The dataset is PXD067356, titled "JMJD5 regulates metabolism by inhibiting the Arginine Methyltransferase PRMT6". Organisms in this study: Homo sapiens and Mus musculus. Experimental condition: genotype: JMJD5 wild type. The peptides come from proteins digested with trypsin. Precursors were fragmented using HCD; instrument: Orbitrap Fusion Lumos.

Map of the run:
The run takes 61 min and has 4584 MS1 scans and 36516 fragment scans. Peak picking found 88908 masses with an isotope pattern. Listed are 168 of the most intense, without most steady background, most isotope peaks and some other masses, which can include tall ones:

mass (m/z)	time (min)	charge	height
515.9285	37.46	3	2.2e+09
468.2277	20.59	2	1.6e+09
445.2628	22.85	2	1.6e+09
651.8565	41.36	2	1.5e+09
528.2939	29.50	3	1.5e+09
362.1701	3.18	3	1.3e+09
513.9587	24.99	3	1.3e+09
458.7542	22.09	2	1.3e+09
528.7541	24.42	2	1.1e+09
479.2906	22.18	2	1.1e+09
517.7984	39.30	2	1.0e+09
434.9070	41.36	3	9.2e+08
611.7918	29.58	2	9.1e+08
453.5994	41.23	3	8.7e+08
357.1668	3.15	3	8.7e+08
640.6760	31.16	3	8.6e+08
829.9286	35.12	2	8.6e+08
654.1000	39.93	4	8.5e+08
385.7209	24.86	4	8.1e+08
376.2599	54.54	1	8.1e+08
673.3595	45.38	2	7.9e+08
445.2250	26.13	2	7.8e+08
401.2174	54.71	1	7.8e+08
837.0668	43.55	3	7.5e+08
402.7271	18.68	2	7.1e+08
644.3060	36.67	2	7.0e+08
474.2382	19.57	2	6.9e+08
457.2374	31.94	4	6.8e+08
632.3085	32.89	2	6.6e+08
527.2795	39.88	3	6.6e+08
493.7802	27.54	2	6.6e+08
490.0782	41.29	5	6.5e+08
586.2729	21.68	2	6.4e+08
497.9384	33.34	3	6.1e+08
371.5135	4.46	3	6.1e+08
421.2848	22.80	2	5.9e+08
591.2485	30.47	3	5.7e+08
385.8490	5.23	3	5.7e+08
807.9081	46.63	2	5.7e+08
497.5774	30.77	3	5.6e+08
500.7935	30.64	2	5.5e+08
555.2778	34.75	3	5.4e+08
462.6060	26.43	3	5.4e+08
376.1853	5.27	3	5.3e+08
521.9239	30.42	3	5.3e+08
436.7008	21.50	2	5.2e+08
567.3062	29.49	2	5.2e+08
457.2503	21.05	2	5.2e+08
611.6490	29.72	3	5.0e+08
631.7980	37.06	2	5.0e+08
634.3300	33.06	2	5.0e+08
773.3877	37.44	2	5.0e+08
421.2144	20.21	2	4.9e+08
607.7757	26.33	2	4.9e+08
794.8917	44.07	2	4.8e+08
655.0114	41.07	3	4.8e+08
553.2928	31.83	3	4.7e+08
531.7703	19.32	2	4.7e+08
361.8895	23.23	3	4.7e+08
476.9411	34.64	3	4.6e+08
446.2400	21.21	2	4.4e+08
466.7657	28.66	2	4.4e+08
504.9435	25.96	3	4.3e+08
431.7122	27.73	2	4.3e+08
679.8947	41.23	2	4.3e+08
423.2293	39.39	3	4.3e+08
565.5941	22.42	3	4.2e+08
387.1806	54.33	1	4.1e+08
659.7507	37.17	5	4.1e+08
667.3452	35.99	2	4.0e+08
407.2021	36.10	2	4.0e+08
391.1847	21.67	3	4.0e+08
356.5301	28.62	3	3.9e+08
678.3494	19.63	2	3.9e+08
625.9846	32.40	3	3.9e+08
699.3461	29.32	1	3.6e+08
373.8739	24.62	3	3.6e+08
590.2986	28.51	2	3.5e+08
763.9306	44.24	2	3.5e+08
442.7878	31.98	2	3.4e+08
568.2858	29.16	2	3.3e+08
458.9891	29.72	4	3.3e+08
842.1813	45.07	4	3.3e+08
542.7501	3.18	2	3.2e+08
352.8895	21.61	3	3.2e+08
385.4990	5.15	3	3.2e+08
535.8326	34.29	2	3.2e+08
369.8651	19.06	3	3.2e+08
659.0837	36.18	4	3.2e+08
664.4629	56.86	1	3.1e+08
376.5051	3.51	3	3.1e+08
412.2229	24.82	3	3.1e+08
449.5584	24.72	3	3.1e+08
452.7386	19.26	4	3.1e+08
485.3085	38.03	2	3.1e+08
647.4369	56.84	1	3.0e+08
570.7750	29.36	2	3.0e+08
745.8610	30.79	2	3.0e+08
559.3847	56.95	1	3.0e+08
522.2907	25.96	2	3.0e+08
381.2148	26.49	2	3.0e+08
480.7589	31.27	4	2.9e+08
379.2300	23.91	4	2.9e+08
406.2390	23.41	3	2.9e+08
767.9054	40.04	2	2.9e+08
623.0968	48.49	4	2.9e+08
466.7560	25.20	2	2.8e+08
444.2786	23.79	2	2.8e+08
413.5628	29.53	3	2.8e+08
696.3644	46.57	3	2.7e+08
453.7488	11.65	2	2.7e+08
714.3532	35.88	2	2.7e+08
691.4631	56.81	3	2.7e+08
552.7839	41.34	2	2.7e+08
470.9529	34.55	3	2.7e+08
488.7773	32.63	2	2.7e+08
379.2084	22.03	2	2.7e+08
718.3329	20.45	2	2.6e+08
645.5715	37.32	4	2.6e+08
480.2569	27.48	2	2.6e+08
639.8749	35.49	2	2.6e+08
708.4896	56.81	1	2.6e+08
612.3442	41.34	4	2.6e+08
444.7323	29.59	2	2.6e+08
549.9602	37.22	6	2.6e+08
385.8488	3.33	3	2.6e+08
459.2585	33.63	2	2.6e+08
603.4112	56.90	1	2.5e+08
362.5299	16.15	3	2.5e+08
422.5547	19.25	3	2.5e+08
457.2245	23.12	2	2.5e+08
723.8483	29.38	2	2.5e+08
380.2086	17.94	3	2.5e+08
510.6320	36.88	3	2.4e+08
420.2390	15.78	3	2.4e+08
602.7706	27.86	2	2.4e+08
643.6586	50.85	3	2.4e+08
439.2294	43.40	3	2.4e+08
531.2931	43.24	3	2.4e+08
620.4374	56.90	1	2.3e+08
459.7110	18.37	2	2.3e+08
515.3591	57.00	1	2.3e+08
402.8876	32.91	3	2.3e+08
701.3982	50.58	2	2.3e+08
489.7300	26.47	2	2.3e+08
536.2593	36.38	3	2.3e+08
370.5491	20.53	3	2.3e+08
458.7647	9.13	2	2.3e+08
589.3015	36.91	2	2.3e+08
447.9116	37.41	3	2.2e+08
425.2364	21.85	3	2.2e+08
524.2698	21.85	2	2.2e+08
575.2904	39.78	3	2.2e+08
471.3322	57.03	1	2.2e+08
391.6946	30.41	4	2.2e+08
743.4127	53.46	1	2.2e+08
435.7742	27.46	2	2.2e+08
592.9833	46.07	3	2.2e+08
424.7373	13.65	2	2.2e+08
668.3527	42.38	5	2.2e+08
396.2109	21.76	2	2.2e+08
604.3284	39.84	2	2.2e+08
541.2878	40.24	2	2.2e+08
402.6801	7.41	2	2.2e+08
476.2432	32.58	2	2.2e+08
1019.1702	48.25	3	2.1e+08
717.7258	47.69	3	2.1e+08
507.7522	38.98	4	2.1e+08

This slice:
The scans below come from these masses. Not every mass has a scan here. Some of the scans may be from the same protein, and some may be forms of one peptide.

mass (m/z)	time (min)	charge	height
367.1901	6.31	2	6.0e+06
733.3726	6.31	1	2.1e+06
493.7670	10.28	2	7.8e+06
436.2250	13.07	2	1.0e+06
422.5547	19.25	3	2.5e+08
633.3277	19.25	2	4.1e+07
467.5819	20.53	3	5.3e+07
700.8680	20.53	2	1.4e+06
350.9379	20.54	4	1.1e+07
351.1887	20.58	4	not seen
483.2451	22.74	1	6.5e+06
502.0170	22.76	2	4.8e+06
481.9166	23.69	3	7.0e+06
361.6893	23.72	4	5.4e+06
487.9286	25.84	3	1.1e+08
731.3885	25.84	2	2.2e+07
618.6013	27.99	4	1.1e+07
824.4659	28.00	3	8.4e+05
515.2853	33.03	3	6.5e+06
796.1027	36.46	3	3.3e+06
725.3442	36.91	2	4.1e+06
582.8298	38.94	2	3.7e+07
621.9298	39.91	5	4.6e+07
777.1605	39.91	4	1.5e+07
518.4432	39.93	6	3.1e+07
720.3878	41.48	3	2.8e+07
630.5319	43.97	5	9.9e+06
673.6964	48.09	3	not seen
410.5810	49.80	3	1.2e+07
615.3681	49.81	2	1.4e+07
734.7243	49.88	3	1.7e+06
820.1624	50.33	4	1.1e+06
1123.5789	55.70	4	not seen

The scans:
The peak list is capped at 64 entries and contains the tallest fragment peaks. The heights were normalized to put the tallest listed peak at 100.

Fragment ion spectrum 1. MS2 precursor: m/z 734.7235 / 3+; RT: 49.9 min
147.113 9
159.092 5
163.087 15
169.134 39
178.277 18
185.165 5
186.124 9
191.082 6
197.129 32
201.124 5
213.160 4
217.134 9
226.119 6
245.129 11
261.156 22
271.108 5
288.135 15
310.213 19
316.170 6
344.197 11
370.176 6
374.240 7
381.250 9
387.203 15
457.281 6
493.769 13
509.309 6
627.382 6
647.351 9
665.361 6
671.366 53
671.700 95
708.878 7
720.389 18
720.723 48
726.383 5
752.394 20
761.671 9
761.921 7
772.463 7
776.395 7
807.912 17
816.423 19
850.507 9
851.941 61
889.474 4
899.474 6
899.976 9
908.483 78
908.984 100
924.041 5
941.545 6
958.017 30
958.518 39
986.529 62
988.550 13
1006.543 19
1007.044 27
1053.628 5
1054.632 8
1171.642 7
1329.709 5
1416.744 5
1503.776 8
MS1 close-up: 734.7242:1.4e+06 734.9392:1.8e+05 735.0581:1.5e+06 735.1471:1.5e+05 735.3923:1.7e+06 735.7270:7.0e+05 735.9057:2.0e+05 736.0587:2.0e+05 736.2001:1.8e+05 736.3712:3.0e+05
Peak labels: 147.113 = y1 +K; 261.156 = y2 +N; 374.240 = y3 +I; 647.351 = y5 +SW; 776.395 = y6 +E; 889.474 = y7 +L; 986.529 = y8 +P; 493.769 = y8(2+); 1171.642 = y10 +GK; 1329.709 = y12 +GT; 665.361 = y12(2+); 1416.744 = y13 +S; 708.878 = y13(2+); 1503.776 = y14 +S; 752.394 = y14(2+); 816.423 = y15(2+) +Q; 851.941 = y16(2+) +A; 908.483 = y17(2+) +L; 958.017 = y18(2+) +V; 1006.543 = y19(2+) +P; 671.366 = y19(3+); 191.082 = b1 +[+43.0058]-F; 288.135 = b2 +P; 387.203 = b3 +V; 807.912 = y15-NH3(2+); 899.474 = y17-H2O(2+); 899.976 = y17-NH3(2+); 163.087 = a1; 169.134 = int(PV-CO); 185.165 = int(VL-CO); 186.124 = int(GK); 197.129 = int(PV); 213.160 = int(VL); 310.213 = int(PVL); 381.250 = int(PVLA); 509.309 = int(PVLAQ); 726.383 = int(PLESWI); 159.092 = imm W; 671.700 = y19(3+)+i; 908.984 = y17(2+)+i; 958.518 = y18(2+)+i; 1007.044 = y19(2+)+i
Top candidate: [+43.0058]-FPVLAQSSGTGKPLESWINK
Certainty: 0.70

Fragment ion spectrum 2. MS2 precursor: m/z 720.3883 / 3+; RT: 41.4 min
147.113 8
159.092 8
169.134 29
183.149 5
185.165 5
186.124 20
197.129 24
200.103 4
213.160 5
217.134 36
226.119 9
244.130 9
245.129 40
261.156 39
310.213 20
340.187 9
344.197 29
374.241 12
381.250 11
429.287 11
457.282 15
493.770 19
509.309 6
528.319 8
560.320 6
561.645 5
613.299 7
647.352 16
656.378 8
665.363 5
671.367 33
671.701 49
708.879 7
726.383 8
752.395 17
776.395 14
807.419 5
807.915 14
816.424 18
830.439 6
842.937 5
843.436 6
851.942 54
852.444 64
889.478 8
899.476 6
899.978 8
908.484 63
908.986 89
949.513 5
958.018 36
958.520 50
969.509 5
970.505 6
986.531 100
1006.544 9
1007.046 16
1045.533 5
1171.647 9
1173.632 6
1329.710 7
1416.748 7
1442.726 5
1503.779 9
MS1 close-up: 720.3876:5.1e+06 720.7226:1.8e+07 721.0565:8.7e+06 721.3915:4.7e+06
Peak labels: 147.113 = y1 +K; 261.156 = y2 +N; 374.241 = y3 +I; 560.320 = y4 +W; 647.352 = y5 +S; 776.395 = y6 +E; 889.478 = y7 +L; 986.531 = y8 +P; 493.770 = y8(2+); 1171.647 = y10 +GK; 1329.710 = y12 +GT; 665.363 = y12(2+); 1416.748 = y13 +S; 708.879 = y13(2+); 1503.779 = y14 +S; 752.395 = y14(2+); 816.424 = y15(2+) +Q; 851.942 = y16(2+) +A; 908.484 = y17(2+) +L; 958.018 = y18(2+) +V; 1006.544 = y19(2+) +P; 671.367 = y19(3+); 245.129 = b2 +FP; 344.197 = b3 +V; 457.282 = b4 +L; 528.319 = b5 +A; 656.378 = b6 +Q; 830.439 = b8 +SS; 1045.533 = b11 +GTG; 1173.632 = b12 +K; 244.130 = y2-NH3; 969.509 = y8-NH3; 807.419 = y15-H2O(2+); 807.915 = y15-NH3(2+); 842.937 = y16-H2O(2+); 843.436 = y16-NH3(2+); 899.476 = y17-H2O(2+); 899.978 = y17-NH3(2+); 949.513 = y18-NH3(2+); 726.383 = b7-NH3; 970.505 = b10-H2O; 217.134 = a2; 429.287 = a4; 169.134 = int(PV-CO); 185.165 = int(VL-CO); 186.124 = int(GK); 197.129 = int(PV); 200.103 = int(AQ); 213.160 = int(VL); 310.213 = int(PVL); 340.187 = int(PLE); 381.250 = int(PVLA); 509.309 = int(PVLAQ); 613.299 = int(PLESW); 159.092 = imm W; 671.701 = y19(3+)+i; 852.444 = y16(2+)+i; 908.986 = y17(2+)+i; 958.520 = y18(2+)+i; 1007.046 = y19(2+)+i
Top candidate: FPVLAQSSGTGKPLESWINK
Certainty: 0.99

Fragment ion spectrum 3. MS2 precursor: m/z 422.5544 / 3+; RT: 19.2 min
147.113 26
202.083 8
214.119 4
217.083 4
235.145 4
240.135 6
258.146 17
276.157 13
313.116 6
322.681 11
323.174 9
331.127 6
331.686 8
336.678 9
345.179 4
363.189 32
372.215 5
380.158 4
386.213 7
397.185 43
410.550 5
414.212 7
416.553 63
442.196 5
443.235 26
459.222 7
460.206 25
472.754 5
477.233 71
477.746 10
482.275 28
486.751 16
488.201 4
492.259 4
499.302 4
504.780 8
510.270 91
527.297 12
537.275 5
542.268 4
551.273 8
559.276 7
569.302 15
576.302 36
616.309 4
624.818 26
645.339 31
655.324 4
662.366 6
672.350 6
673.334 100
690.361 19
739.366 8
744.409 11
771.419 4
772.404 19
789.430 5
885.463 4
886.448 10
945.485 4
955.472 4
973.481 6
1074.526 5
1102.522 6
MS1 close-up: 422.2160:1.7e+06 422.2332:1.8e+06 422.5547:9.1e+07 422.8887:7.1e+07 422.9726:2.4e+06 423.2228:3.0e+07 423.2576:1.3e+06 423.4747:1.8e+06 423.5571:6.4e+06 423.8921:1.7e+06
Peak labels: 147.113 = y1 +K; 276.157 = y2 +E; 363.189 = y3 +S; 477.233 = y4 +N; 576.302 = y5 +V; 739.366 = y6 +Y; 504.780 = y8(2+) +RL; 569.302 = y9(2+) +E; 414.212 = b3 +QER; 527.297 = b4 +L; 690.361 = b5 +Y; 789.430 = b6 +V; 258.146 = y2-H2O; 345.179 = y3-H2O; 459.222 = y4-H2O; 460.206 = y4-NH3; 559.276 = y5-NH3; 397.185 = b3-NH3; 510.270 = b4-NH3; 672.350 = b5-H2O; 673.334 = b5-NH3; 336.678 = b5-H2O(2+); 771.419 = b6-H2O; 772.404 = b6-NH3; 885.463 = b7-H2O; 886.448 = b7-NH3; 443.235 = b7-H2O(2+); 973.481 = b8-NH3; 486.751 = b8-H2O(2+); 1102.522 = b9-NH3; 551.273 = b9-H2O(2+); 386.213 = a3; 499.302 = a4; 662.366 = a5; 416.553 = parent-H2O(3+); 202.083 = int(NS); 214.119 = int(VN); 217.083 = int(SE); 313.116 = int(NSE-H2O); 331.127 = int(NSE)
Top candidate: QERLYVNSEK
Certainty: 0.99

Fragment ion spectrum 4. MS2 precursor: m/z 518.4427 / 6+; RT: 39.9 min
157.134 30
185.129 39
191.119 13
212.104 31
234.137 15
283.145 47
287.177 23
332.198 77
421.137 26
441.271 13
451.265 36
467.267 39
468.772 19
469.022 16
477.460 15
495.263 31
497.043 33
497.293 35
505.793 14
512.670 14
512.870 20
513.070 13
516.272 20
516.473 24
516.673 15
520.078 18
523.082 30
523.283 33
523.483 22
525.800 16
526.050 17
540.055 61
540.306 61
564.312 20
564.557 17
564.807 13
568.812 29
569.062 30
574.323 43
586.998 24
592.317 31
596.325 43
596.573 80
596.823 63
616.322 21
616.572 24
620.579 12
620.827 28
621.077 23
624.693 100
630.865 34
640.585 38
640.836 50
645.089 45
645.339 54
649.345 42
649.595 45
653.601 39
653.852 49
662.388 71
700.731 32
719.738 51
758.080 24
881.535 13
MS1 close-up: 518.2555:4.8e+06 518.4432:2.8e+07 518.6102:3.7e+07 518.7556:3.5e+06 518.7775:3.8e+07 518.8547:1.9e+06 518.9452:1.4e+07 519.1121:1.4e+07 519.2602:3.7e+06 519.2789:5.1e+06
Peak labels: 881.535 = y7; 441.271 = y7(2+); 505.793 = y8(2+) +E; 574.323 = y9(2+) +H; 630.865 = y10(2+) +L; 586.998 = y14(3+); 624.693 = y15(3+) +L; 662.388 = y16(3+) +I; 700.731 = y17(3+) +D; 719.738 = y18(3+) +G; 758.080 = y19(3+) +D; 185.129 = b2 +LA; 332.198 = b3 +F; 495.263 = b4 +Y; 592.317 = b5 +P; 157.134 = a2; 467.267 = a4
Top candidate: LAFYPNQDGDILRDQVLHEHIQRLSK
Certainty: 0.99

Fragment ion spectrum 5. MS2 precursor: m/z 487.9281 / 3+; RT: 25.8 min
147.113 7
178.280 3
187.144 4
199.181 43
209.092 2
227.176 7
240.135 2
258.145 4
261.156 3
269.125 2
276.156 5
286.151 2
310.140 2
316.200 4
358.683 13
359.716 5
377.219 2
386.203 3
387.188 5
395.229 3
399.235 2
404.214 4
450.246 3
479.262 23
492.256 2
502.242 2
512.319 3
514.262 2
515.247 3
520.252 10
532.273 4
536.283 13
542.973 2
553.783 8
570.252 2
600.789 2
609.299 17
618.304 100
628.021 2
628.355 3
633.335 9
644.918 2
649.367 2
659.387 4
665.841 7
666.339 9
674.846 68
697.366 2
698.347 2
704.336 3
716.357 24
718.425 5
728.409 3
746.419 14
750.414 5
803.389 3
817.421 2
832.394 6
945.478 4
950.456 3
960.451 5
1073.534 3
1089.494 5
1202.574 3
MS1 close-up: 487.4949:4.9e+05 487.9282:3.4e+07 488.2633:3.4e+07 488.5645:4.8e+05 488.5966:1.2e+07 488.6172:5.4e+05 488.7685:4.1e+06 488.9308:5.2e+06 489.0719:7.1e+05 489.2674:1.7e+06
Peak labels: 147.113 = y1 +K; 276.156 = y2 +E; 404.214 = y3 +Q; 532.273 = y4 +Q; 716.357 = y6 +PS; 358.683 = y6(2+); 803.389 = y7 +S; 950.456 = y8 +F; 553.783 = y9(2+) +R; 618.304 = y10(2+) +E; 674.846 = y11(2+) +I; 227.176 = b2 +LI; 512.319 = b4 +ER; 659.387 = b5 +F; 746.419 = b6 +S; 258.145 = y2-H2O; 386.203 = y3-H2O; 387.188 = y3-NH3; 514.262 = y4-H2O; 515.247 = y4-NH3; 698.347 = y6-H2O; 609.299 = y10-H2O(2+); 665.841 = y11-H2O(2+); 666.339 = y11-NH3(2+); 728.409 = b6-H2O; 199.181 = a2; 718.425 = a6; 286.151 = int(ER); 399.235 = int(IER); 520.252 = int(ERFS); 570.252 = int(PSQQE)
Top candidate: LIERFSPSQQEK
Certainty: 0.99

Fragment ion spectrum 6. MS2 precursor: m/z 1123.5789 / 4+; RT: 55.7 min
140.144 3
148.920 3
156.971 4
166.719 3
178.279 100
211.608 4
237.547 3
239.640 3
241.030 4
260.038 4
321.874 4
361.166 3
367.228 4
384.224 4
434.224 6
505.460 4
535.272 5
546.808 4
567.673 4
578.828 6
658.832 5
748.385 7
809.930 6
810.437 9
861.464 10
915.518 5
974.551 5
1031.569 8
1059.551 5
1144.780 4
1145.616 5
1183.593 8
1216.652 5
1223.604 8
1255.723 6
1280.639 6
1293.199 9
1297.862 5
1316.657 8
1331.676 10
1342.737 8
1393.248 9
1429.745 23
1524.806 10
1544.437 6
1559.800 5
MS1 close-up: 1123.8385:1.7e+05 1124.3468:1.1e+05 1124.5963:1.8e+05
Peak labels: none
Top candidate: unidentified

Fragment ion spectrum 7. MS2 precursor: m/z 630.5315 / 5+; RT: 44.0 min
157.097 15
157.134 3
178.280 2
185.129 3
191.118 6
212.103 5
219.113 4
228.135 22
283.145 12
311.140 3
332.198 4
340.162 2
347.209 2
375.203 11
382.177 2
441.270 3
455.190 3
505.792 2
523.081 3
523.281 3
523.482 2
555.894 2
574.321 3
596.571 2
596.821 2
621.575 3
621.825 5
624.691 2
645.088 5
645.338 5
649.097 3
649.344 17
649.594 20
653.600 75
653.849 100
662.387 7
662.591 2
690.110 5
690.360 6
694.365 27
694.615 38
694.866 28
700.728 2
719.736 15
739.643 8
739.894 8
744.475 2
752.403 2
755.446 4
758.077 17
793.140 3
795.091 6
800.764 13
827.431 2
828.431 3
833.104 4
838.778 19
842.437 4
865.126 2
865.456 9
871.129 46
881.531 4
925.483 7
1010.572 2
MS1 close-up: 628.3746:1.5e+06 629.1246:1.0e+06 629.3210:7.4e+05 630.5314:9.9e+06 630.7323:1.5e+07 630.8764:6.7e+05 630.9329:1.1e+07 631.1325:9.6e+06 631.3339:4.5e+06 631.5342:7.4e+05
Against scan 4, the neutral mass is about 43.01 Da heavier. Shared peaks include scan 4's y7(2+), y8(2+), y9(2+), y15(3+), y16(3+), y17(3+), y18(3+) and y19(3+). Shifted by that mass: scan 4's b2 to 228.135, b3 to 375.203.
Peak labels: 744.475 = y6; 881.531 = y7 +H; 441.270 = y7(2+); 1010.572 = y8 +E; 505.792 = y8(2+); 574.321 = y9(2+) +H; 624.691 = y15(3+); 662.387 = y16(3+) +I; 700.728 = y17(3+) +D; 719.736 = y18(3+) +G; 758.077 = y19(3+) +D; 800.764 = y20(3+) +Q; 838.778 = y21(3+) +N; 871.129 = y22(3+) +P; 925.483 = y23(3+) +Y; 157.097 = b1 +[+43.0058]-L; 228.135 = b2 +A; 375.203 = b3 +F; 347.209 = a3; 340.162 = int(PNQ); 382.177 = int(AFY); 455.190 = int(PNQD)
Top candidate: [+43.0058]-LAFYPNQDGDILRDQVLHEHIQRLSK
Certainty: 0.80

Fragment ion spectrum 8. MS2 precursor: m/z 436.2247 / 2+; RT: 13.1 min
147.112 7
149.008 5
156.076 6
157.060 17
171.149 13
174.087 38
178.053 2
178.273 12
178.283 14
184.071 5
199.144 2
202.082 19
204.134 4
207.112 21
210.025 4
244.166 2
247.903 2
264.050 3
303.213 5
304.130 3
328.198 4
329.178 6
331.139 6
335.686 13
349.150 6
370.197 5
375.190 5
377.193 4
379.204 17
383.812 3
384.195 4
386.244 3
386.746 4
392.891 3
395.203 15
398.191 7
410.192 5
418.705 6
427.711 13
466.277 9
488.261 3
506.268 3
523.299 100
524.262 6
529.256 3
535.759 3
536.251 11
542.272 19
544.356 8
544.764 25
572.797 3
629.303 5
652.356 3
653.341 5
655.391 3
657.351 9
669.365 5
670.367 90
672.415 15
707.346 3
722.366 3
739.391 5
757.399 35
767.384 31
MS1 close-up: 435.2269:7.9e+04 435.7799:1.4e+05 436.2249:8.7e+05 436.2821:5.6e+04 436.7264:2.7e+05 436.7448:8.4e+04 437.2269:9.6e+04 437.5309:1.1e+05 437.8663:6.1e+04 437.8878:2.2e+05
Peak labels: 147.112 = y1 +K; 303.213 = y2 +R; 466.277 = y3 +Y; 523.299 = y4 +G; 670.367 = y5 +F; 335.686 = y5(2+); 757.399 = y6 +S; 379.204 = y6(2+); 202.082 = b2 +NS; 349.150 = b3 +F; 506.268 = y4-NH3; 653.341 = y5-NH3; 739.391 = y6-H2O; 370.197 = y6-H2O(2+); 184.071 = b2-H2O; 331.139 = b3-H2O; 174.087 = a2; 427.711 = parent-NH3(2+); 377.193 = int(GYR); 524.262 = int(FGYR)
Top candidate: NSFGYRK
Certainty: 0.99

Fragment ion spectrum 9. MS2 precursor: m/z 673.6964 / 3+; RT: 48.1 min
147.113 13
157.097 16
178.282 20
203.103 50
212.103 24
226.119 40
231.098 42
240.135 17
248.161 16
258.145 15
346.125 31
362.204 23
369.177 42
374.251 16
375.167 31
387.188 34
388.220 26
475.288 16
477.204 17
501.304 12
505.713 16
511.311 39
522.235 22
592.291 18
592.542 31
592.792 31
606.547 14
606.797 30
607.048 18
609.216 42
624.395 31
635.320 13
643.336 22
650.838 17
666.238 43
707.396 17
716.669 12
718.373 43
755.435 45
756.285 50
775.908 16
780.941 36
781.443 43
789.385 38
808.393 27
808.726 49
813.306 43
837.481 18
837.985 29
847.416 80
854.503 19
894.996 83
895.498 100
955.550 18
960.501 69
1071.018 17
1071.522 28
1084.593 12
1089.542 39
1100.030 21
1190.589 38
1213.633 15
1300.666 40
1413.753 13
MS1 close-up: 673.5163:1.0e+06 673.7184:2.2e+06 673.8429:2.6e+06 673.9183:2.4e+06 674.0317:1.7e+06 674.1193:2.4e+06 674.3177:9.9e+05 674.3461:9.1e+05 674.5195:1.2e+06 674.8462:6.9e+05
Peak labels: 147.113 = y1 +K; 388.220 = y4 +GPS; 501.304 = y5 +I; 780.941 = y14(2+); 837.481 = y15(2+) +L; 894.996 = y16(2+) +D; 231.098 = b2 +TE; 346.125 = b3 +D; 157.097 = y3-H2O(2+); 203.103 = a2; 781.443 = y14(2+)+i; 837.985 = y15(2+)+i; 895.498 = y16(2+)+i
Top candidate: TEDLFENRLSSLIIGPSK
Certainty: 0.90

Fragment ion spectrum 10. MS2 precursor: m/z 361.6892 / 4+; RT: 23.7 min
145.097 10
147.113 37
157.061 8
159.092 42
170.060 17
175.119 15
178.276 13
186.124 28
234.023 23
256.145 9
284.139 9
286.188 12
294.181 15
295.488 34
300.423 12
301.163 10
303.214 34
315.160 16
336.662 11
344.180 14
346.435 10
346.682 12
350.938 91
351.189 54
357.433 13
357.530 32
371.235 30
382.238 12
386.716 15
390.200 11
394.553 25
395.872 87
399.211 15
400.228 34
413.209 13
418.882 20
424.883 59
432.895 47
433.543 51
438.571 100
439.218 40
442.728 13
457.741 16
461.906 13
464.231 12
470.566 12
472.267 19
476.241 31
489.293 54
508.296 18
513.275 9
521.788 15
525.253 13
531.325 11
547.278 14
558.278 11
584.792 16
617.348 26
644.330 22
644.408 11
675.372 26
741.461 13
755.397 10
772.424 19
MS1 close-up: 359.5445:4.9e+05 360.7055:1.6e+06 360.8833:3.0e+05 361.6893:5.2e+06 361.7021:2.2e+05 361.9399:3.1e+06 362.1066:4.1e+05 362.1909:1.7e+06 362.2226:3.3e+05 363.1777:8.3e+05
Peak labels: 147.113 = y1 +K; 303.214 = y2 +R; 489.293 = y3 +W; 675.372 = y4 +W; 772.424 = y5 +P; 386.716 = y5(2+); 521.788 = y7(2+) +NR; 400.228 = y8(3+) +R; 300.423 = y8(4+); 438.571 = y9(3+) +D; 336.662 = b5(2+); 286.188 = y2-NH3; 472.267 = y3-NH3; 755.397 = y5-NH3; 513.275 = y7-NH3(2+); 357.433 = parent-NH3(4+); 159.092 = imm W
Top candidate: [+43.0058]-SDRNRPWWRK
Certainty: 0.85

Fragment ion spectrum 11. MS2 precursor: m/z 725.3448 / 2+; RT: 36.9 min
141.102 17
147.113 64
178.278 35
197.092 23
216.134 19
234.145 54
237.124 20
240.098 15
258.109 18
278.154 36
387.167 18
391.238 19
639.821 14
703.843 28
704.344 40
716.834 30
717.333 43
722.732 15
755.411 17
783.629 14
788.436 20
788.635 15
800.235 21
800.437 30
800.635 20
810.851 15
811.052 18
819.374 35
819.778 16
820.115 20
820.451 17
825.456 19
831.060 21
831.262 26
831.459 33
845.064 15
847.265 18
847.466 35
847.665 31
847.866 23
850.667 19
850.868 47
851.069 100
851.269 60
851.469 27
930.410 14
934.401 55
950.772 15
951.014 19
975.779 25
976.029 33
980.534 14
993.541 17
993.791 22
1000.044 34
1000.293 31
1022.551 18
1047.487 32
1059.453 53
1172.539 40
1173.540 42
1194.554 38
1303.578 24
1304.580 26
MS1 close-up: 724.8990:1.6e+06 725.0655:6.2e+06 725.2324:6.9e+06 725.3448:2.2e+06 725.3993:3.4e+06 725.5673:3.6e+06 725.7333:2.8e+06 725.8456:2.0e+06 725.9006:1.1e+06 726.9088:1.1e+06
Peak labels: none
Top candidate: none found

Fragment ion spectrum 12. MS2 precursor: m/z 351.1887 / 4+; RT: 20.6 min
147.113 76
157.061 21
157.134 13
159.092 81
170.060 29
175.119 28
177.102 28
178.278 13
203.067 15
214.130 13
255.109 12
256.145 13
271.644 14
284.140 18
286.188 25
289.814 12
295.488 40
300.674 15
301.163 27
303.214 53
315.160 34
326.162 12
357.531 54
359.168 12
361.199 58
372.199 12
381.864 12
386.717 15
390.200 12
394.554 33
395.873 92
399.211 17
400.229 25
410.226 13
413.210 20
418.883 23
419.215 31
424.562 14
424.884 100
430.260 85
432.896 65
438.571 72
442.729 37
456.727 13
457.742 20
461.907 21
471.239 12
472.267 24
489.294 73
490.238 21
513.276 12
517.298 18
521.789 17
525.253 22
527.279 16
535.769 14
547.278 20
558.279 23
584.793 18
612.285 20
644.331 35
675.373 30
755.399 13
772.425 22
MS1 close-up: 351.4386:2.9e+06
Peak labels: 147.113 = y1 +K; 303.214 = y2 +R; 489.294 = y3 +W; 675.373 = y4 +W; 772.425 = y5 +P; 386.717 = y5(2+); 521.789 = y7(2+) +NR; 400.229 = y8(3+) +R; 438.571 = y9(3+) +D; 203.067 = b2 +SD; 359.168 = b3 +R; 315.160 = b5(2+) +NR; 456.727 = b7(2+) +PW; 418.883 = b9(3+) +WR; 286.188 = y2-NH3; 472.267 = y3-NH3; 755.399 = y5-NH3; 513.276 = y7-NH3(2+); 612.285 = b5-NH3; 159.092 = imm W; 419.215 = b9(3+)+i
Top candidate: SDRNRPWWRK isolated at M+1
Certainty: 0.99

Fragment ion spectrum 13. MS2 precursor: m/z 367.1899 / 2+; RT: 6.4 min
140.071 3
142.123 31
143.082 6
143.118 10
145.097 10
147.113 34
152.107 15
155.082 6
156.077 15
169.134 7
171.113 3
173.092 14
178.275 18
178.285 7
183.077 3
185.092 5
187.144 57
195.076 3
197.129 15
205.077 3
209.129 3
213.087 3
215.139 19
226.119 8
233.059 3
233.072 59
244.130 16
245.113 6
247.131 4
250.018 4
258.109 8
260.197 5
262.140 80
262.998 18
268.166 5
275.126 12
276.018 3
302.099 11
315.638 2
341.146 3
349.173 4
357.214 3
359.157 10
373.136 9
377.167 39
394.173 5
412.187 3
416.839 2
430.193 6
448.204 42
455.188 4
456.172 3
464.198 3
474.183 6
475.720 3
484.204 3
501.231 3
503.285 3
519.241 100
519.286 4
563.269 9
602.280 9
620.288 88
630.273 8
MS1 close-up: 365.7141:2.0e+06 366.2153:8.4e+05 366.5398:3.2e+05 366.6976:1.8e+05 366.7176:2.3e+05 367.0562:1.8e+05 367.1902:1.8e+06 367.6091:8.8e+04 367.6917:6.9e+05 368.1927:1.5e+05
Peak labels: 147.113 = y1 +K; 262.140 = y2 +D; 377.167 = y3 +D; 448.204 = y4 +A; 519.241 = y5 +A; 620.288 = y6 +T; 215.139 = b2 +LT; 357.214 = b4 +AA; 244.130 = y2-H2O; 245.113 = y2-NH3; 359.157 = y3-H2O; 430.193 = y4-H2O; 501.231 = y5-H2O; 602.280 = y6-H2O; 197.129 = b2-H2O; 268.166 = b3-H2O; 187.144 = a2; 143.082 = int(AA); 145.097 = int(TA-CO); 155.082 = int(TA-H2O); 173.092 = int(TA); 258.109 = int(AAD); 302.099 = int(ADD); 373.136 = int(AADD)
Top candidate: LTAADDK
Certainty: 0.99

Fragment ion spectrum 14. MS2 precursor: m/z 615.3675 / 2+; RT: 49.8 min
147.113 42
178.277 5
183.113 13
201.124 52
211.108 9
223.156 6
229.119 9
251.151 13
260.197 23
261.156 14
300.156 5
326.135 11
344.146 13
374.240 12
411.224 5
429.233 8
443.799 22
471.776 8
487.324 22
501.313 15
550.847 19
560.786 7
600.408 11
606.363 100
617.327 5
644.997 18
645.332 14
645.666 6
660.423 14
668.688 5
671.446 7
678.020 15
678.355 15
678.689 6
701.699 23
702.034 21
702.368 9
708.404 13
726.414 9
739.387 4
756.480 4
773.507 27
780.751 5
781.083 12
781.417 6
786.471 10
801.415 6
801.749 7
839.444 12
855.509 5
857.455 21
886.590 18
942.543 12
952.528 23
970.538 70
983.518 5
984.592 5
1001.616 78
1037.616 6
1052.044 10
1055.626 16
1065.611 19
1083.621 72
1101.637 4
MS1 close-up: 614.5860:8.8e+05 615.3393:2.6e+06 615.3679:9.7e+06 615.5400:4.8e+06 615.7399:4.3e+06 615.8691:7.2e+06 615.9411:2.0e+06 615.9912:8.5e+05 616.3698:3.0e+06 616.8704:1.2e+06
Peak labels: 147.113 = y1 +K; 260.197 = y2 +I; 660.423 = y5 +RML; 773.507 = y6 +L; 886.590 = y7 +I; 443.799 = y7(2+); 1001.616 = y8 +D; 501.313 = y8(2+); 550.847 = y9(2+) +V; 229.119 = b2 +EV; 344.146 = b3 +D; 726.414 = b6 +ILR; 857.455 = b7 +M; 429.233 = b7(2+); 970.538 = b8 +L; 1083.621 = b9 +I; 756.480 = y6-NH3; 984.592 = y8-NH3; 211.108 = b2-H2O; 326.135 = b3-H2O; 708.404 = b6-H2O; 839.444 = b7-H2O; 952.528 = b8-H2O; 1065.611 = b9-H2O; 201.124 = a2; 942.543 = a8; 1055.626 = a9; 606.363 = parent-H2O(2+)
Top candidate: EVDILRMLIK
Certainty: 0.99

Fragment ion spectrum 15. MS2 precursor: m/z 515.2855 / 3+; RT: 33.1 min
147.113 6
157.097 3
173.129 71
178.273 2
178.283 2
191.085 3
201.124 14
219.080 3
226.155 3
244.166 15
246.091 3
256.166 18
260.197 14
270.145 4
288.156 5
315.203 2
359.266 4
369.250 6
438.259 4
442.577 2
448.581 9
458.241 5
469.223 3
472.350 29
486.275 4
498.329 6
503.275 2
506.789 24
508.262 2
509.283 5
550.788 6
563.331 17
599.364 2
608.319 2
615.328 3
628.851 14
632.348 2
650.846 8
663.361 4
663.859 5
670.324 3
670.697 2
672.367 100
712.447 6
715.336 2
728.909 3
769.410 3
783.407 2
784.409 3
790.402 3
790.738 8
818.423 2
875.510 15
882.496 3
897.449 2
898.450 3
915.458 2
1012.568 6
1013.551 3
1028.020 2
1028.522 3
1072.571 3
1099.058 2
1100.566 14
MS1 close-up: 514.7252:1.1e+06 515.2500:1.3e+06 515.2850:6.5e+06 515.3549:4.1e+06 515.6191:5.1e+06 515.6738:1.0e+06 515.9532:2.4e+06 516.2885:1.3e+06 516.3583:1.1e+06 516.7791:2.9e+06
Peak labels: 147.113 = y1 +K; 244.166 = y2 +P; 315.203 = y3 +A; 599.364 = y6 +RGA; 712.447 = y7 +I; 875.510 = y8 +Y; 438.259 = y8(2+); 1012.568 = y9 +H; 506.789 = y9(2+); 563.331 = y10(2+) +L; 628.851 = y11(2+) +M; 672.367 = y12(2+) +S; 448.581 = y12(3+); 728.909 = y13(2+) +L; 486.275 = y13(3+); 201.124 = b2 +SL; 288.156 = b3 +S; 615.328 = b11(2+); 650.846 = b12(2+) +A; 226.155 = y2-H2O; 663.361 = y12-H2O(2+); 663.859 = y12-NH3(2+); 270.145 = b3-H2O; 173.129 = a2; 509.283 = parent-H2O(3+); 191.085 = int(SM-CO); 219.080 = int(SM); 469.223 = int(SMLH)
Top candidate: SLSMLHYIRGAAPK
Certainty: 0.70
Not ruled out: SLSMLHYLRGAAPK (0.30)
The sequence fits with Ile and with Leu.

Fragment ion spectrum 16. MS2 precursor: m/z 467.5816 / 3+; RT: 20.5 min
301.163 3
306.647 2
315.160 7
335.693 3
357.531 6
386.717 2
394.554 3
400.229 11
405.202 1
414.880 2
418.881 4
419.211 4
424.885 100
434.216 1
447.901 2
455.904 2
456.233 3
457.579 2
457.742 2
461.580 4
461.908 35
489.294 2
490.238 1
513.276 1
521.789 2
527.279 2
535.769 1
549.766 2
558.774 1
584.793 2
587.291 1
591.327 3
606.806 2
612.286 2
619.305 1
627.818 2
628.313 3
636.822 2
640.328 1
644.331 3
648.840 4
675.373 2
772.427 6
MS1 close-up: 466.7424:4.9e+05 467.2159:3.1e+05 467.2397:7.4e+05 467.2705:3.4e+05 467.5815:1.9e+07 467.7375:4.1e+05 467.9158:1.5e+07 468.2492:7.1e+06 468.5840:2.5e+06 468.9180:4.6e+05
Relative to scan 10, the neutral mass is about 43.00 Da lighter. Shared peaks include that scan's y3, y4, y5, y5(2+), y7(2+) and y8(3+). Moved by the same mass, divided by the ion's charge: that scan's b5(2+) to 315.160.
Peak labels: 489.294 = y3 +WRK; 675.373 = y4 +W; 772.427 = y5 +P; 386.717 = y5(2+); 521.789 = y7(2+) +NR; 400.229 = y8(3+) +R; 315.160 = b5(2+); 549.766 = b8(2+) +PWW; 627.818 = b9(2+) +R; 513.276 = y7-NH3(2+); 591.327 = y8-NH3(2+); 648.840 = y9-NH3(2+); 612.286 = b5-NH3; 306.647 = b5-NH3(2+); 619.305 = b9-NH3(2+); 461.580 = parent-H2O(3+); 461.908 = parent-NH3(3+)
Top candidate: SDRNRPWWRK
Certainty: 0.99

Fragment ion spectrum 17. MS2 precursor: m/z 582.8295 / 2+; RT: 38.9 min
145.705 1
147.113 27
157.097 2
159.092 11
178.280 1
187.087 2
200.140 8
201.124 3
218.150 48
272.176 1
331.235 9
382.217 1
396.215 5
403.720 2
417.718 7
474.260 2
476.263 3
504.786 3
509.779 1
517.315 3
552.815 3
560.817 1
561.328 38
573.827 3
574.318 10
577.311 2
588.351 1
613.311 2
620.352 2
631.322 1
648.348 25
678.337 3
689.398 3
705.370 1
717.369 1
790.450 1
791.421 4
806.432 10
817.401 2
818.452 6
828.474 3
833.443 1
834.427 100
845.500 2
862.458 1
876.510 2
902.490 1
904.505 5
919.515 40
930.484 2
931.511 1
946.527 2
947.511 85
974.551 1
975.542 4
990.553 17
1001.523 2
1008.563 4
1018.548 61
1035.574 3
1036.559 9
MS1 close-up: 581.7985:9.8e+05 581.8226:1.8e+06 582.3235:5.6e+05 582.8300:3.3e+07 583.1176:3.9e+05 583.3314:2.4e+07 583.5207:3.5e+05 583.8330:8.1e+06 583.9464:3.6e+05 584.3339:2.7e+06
Peak labels: 147.113 = y1 +K; 218.150 = y2 +A; 331.235 = y3 +I; 517.315 = y4 +W; 588.351 = y5 +A; 689.398 = y6 +T; 845.500 = y7 +R; 1008.563 = y8 +Y; 504.786 = y8(2+); 157.097 = b1 +[+43.0058]-L; 476.263 = b3 +YR; 577.311 = b4 +T; 648.348 = b5 +A; 834.427 = b6 +W; 417.718 = b6(2+); 947.511 = b7 +I; 474.260 = b7(2+); 1018.548 = b8 +A; 509.779 = b8(2+); 200.140 = y2-H2O; 201.124 = y2-NH3; 828.474 = y7-NH3; 990.553 = y8-H2O; 631.322 = b5-NH3; 817.401 = b6-NH3; 930.484 = b7-NH3; 1001.523 = b8-NH3; 620.352 = a5; 806.432 = a6; 919.515 = a7; 573.827 = parent-H2O(2+); 574.318 = parent-NH3(2+); 159.092 = imm W
Top candidate: [+43.0058]-LYRTAWIAK
Certainty: 0.85

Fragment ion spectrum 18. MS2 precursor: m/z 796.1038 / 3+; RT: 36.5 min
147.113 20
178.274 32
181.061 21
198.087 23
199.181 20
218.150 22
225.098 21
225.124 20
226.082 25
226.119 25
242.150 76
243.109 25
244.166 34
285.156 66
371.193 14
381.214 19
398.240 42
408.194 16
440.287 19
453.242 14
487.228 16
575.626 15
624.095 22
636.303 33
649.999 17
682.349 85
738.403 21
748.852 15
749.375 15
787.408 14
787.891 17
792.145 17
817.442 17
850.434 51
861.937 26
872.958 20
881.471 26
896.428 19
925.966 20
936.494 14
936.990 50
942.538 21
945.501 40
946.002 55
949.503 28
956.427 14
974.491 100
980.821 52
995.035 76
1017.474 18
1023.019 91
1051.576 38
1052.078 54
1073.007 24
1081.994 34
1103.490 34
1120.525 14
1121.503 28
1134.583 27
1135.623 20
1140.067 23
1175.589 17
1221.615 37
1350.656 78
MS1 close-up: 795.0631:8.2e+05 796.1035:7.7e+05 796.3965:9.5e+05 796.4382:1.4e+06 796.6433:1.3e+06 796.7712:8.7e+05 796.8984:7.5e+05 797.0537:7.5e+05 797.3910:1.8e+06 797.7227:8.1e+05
Peak labels: 147.113 = y1 +K; 218.150 = y2 +A; 1135.623 = y11; 817.442 = y15(2+); 881.471 = y16(2+) +Q; 945.501 = y17(2+) +Q; 995.035 = y18(2+) +V; 1051.576 = y19(2+) +I; 285.156 = b2 +[+43.0058]-LQ; 398.240 = b3 +I; 872.958 = y16-NH3(2+); 936.494 = y17-H2O(2+); 936.990 = y17-NH3(2+); 381.214 = b3-NH3; 946.002 = y17(2+)+i; 1052.078 = y19(2+)+i
Top candidate: [+43.0058]-LQIVQQEQQLHASNRPALAAK
Certainty: 0.35

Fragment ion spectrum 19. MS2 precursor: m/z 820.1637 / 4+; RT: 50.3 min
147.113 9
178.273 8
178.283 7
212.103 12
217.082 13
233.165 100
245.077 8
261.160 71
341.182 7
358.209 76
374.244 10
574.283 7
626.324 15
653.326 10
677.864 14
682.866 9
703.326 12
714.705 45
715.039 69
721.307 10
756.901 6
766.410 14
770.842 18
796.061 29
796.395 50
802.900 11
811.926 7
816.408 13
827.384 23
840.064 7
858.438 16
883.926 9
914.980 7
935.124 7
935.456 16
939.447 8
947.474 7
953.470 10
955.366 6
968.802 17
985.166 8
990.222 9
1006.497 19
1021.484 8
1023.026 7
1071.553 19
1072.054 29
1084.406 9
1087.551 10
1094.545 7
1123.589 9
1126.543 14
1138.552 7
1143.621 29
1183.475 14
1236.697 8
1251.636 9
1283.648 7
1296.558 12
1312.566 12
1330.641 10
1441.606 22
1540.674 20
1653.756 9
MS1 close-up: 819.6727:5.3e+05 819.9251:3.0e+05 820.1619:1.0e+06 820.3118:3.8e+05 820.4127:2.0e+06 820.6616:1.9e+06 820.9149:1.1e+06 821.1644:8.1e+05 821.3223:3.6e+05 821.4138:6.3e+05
Peak labels: 147.113 = y1 +K; 358.209 = y3 +PN; 574.283 = y5 +TD; 703.326 = y6 +E; 816.408 = y7 +L; 953.470 = y8 +H; 1312.566 = y11 +DED; 1441.606 = y12 +E; 721.307 = y12(2+); 1540.674 = y13 +V; 770.842 = y13(2+); 1653.756 = y14 +L; 827.384 = y14(2+); 883.926 = y15(2+) +L; 1126.543 = y19(2+); 840.064 = y21(3+) +HE; 935.124 = y24(3+) +ATL; 968.802 = y25(3+) +T; 261.160 = b2 +LF; 374.244 = b3 +L; 1236.697 = b11; 1006.497 = b26(3+); 341.182 = y3-NH3; 935.456 = y8-H2O; 939.447 = y16-NH3(2+); 1094.545 = y19-CH4SO(2+); 233.165 = a2; 212.103 = int(PN); 217.082 = int(TD); 245.077 = int(ED)
Top candidate: LFLTATLHEPIM[+15.9949]QLLVEDEDHLETDPNK
Certainty: 0.99

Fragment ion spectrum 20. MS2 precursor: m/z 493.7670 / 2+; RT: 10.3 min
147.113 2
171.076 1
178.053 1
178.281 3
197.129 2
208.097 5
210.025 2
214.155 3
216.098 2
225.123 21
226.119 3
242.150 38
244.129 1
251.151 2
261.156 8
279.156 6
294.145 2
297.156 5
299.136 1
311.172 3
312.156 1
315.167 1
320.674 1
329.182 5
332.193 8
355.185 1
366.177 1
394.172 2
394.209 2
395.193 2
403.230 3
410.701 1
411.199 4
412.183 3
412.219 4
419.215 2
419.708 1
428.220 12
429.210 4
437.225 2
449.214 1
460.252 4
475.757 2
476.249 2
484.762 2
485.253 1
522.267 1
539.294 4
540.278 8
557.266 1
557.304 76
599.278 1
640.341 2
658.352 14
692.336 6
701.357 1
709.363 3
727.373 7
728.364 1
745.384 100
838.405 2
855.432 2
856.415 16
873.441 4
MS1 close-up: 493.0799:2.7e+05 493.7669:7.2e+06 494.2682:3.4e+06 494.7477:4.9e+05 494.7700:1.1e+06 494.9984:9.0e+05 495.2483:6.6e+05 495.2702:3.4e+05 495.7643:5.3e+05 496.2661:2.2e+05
Peak labels: 147.113 = y1 +K; 261.156 = y2 +N; 332.193 = y3 +A; 403.230 = y4 +A; 460.252 = y5 +G; 557.304 = y6 +P; 279.156 = y6(2+); 658.352 = y7 +T; 745.384 = y8 +S; 873.441 = y9 +Q; 437.225 = y9(2+); 242.150 = b2 +LQ; 329.182 = b3 +S; 244.129 = y2-NH3; 315.167 = y3-NH3; 540.278 = y6-NH3; 640.341 = y7-H2O; 320.674 = y7-H2O(2+); 727.373 = y8-H2O; 728.364 = y8-NH3; 855.432 = y9-H2O; 856.415 = y9-NH3; 428.220 = y9-H2O(2+); 225.123 = b2-NH3; 311.172 = b3-H2O; 312.156 = b3-NH3; 412.219 = b4-H2O; 214.155 = a2; 484.762 = parent-H2O(2+); 485.253 = parent-NH3(2+); 216.098 = int(QS); 226.119 = int(PGA); 297.156 = int(PGAA); 411.199 = int(PGAAN)
Top candidate: LQSTPGAANK
Certainty: 0.99

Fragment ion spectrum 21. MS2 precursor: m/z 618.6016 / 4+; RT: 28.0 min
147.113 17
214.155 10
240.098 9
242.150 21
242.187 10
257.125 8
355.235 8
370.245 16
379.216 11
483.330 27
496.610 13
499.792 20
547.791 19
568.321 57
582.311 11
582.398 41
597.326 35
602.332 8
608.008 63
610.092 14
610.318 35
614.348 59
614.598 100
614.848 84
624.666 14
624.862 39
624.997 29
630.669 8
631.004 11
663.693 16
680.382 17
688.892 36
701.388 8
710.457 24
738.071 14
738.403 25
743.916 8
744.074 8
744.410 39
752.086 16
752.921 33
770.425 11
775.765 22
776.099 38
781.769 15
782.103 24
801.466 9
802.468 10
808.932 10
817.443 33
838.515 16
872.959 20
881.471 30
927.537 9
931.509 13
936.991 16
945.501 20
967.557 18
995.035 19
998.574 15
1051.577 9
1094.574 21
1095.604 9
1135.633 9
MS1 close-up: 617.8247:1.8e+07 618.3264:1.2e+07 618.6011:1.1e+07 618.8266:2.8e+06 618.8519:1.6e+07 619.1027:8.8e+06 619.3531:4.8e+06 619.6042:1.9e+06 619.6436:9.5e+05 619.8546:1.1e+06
Peak labels: 147.113 = y1 +K; 927.537 = y9; 998.574 = y10 +A; 499.792 = y10(2+); 1135.633 = y11 +H; 568.321 = y11(2+); 379.216 = y11(3+); 624.862 = y12(2+) +L; 688.892 = y13(2+) +Q; 752.921 = y14(2+) +Q; 817.443 = y15(2+) +E; 881.471 = y16(2+) +Q; 945.501 = y17(2+) +Q; 630.669 = y17(3+); 995.035 = y18(2+) +V; 663.693 = y18(3+); 1051.577 = y19(2+) +I; 701.388 = y19(3+); 744.074 = y20(3+) +Q; 781.769 = y21(3+) +L; 242.187 = b2 +KL; 370.245 = b3 +Q; 483.330 = b4 +I; 582.398 = b5 +V; 710.457 = b6 +Q; 838.515 = b7 +Q; 967.557 = b8 +E; 752.086 = b20(3+); 775.765 = b21(3+) +A; 680.382 = y13-NH3(2+); 743.916 = y14-H2O(2+); 744.410 = y14-NH3(2+); 808.932 = y15-NH3(2+); 872.959 = y16-NH3(2+); 936.991 = y17-NH3(2+); 614.348 = parent-NH3(4+); 214.155 = int(LQ-CO); 242.150 = int(LQ); 257.125 = int(QQ); 355.235 = int(LQI); 614.598 = parent-NH3(4+)+i; 614.848 = parent-NH3(4+)+2i; 631.004 = y17(3+)+i; 776.099 = b21(3+)+i; 782.103 = y21(3+)+i
Top candidate: KLQIVQQEQQLHASNRPALAAK
Certainty: 0.99

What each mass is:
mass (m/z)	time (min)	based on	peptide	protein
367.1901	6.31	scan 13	LTAADDK	GAPVD1
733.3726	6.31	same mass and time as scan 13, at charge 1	LTAADDK	GAPVD1
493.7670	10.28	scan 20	LQSTPGAANK	DCP1B
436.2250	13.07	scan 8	NSFGYRK	LARP4B
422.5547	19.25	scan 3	QERLYVNSEK	GAPVD1
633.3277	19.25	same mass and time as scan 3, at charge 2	QERLYVNSEK	GAPVD1
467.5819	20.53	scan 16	SDRNRPWWRK	GAPVD1
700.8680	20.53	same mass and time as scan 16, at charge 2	SDRNRPWWRK	GAPVD1
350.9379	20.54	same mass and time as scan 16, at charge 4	SDRNRPWWRK	GAPVD1
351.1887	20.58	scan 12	SDRNRPWWRK isolated at M+1	GAPVD1
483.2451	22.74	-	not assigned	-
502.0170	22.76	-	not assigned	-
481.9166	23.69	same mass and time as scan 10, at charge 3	[+43.0058]-SDRNRPWWRK	GAPVD1
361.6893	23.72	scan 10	[+43.0058]-SDRNRPWWRK	GAPVD1
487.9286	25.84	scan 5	LIERFSPSQQEK	GAPVD1
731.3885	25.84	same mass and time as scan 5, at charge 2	LIERFSPSQQEK	GAPVD1
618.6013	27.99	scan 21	KLQIVQQEQQLHASNRPALAAK	DCP1B
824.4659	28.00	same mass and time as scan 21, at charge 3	KLQIVQQEQQLHASNRPALAAK	DCP1B
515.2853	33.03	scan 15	SLSMLHYIRGAAPK (I or L uncertain)	GSE1
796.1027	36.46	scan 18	[+43.0058]-LQIVQQEQQLHASNRPALAAK (only a guess)	DCP1B, if the peptide is right
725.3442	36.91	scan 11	not assigned	-
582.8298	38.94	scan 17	[+43.0058]-LYRTAWIAK	GAPVD1
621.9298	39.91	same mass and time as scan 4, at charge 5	LAFYPNQDGDILRDQVLHEHIQRLSK	GAPVD1
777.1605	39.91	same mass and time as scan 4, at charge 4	LAFYPNQDGDILRDQVLHEHIQRLSK	GAPVD1
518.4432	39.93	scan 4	LAFYPNQDGDILRDQVLHEHIQRLSK	GAPVD1
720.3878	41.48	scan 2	FPVLAQSSGTGKPLESWINK	DCP1B
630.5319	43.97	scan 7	[+43.0058]-LAFYPNQDGDILRDQVLHEHIQRLSK (uncertain)	GAPVD1, if the peptide is right
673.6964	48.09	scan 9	TEDLFENRLSSLIIGPSK	LARP4B
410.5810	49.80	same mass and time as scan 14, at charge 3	EVDILRMLIK	DCP1B
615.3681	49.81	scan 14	EVDILRMLIK	DCP1B
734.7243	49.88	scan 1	[+43.0058]-FPVLAQSSGTGKPLESWINK (uncertain)	DCP1B, if the peptide is right
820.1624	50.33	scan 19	LFLTATLHEPIM[+15.9949]QLLVEDEDHLETDPNK	GAPVD1
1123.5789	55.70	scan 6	not assigned	-

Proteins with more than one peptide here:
- Scans 2, 14, 20 and 21: 4 peptides of mRNA-decapping enzyme 1B (DCP1B, Q8IZD4). These scans cover residues 158-167, 359-368 and 455-496 of its 617 residues. Scans 1 and 18 may belong here too.
- Scans 3, 4, 5, 10, 12, 13, 16, 17 and 19: 7 peptides of GTPase-activating protein and VPS9 domain-containing protein 1 (GAPVD1, Q14C86). These scans cover residues 15-24, 41-49, 194-233, 971-980, 1275-1281 and 1328-1353 of its 1478 residues. Scan 7 may belong here too.
- Scans 8 and 9: 2 peptides of La-related protein 4B (LARP4B, Q92615). These scans cover residues 497-503 and 546-563 of its 738 residues.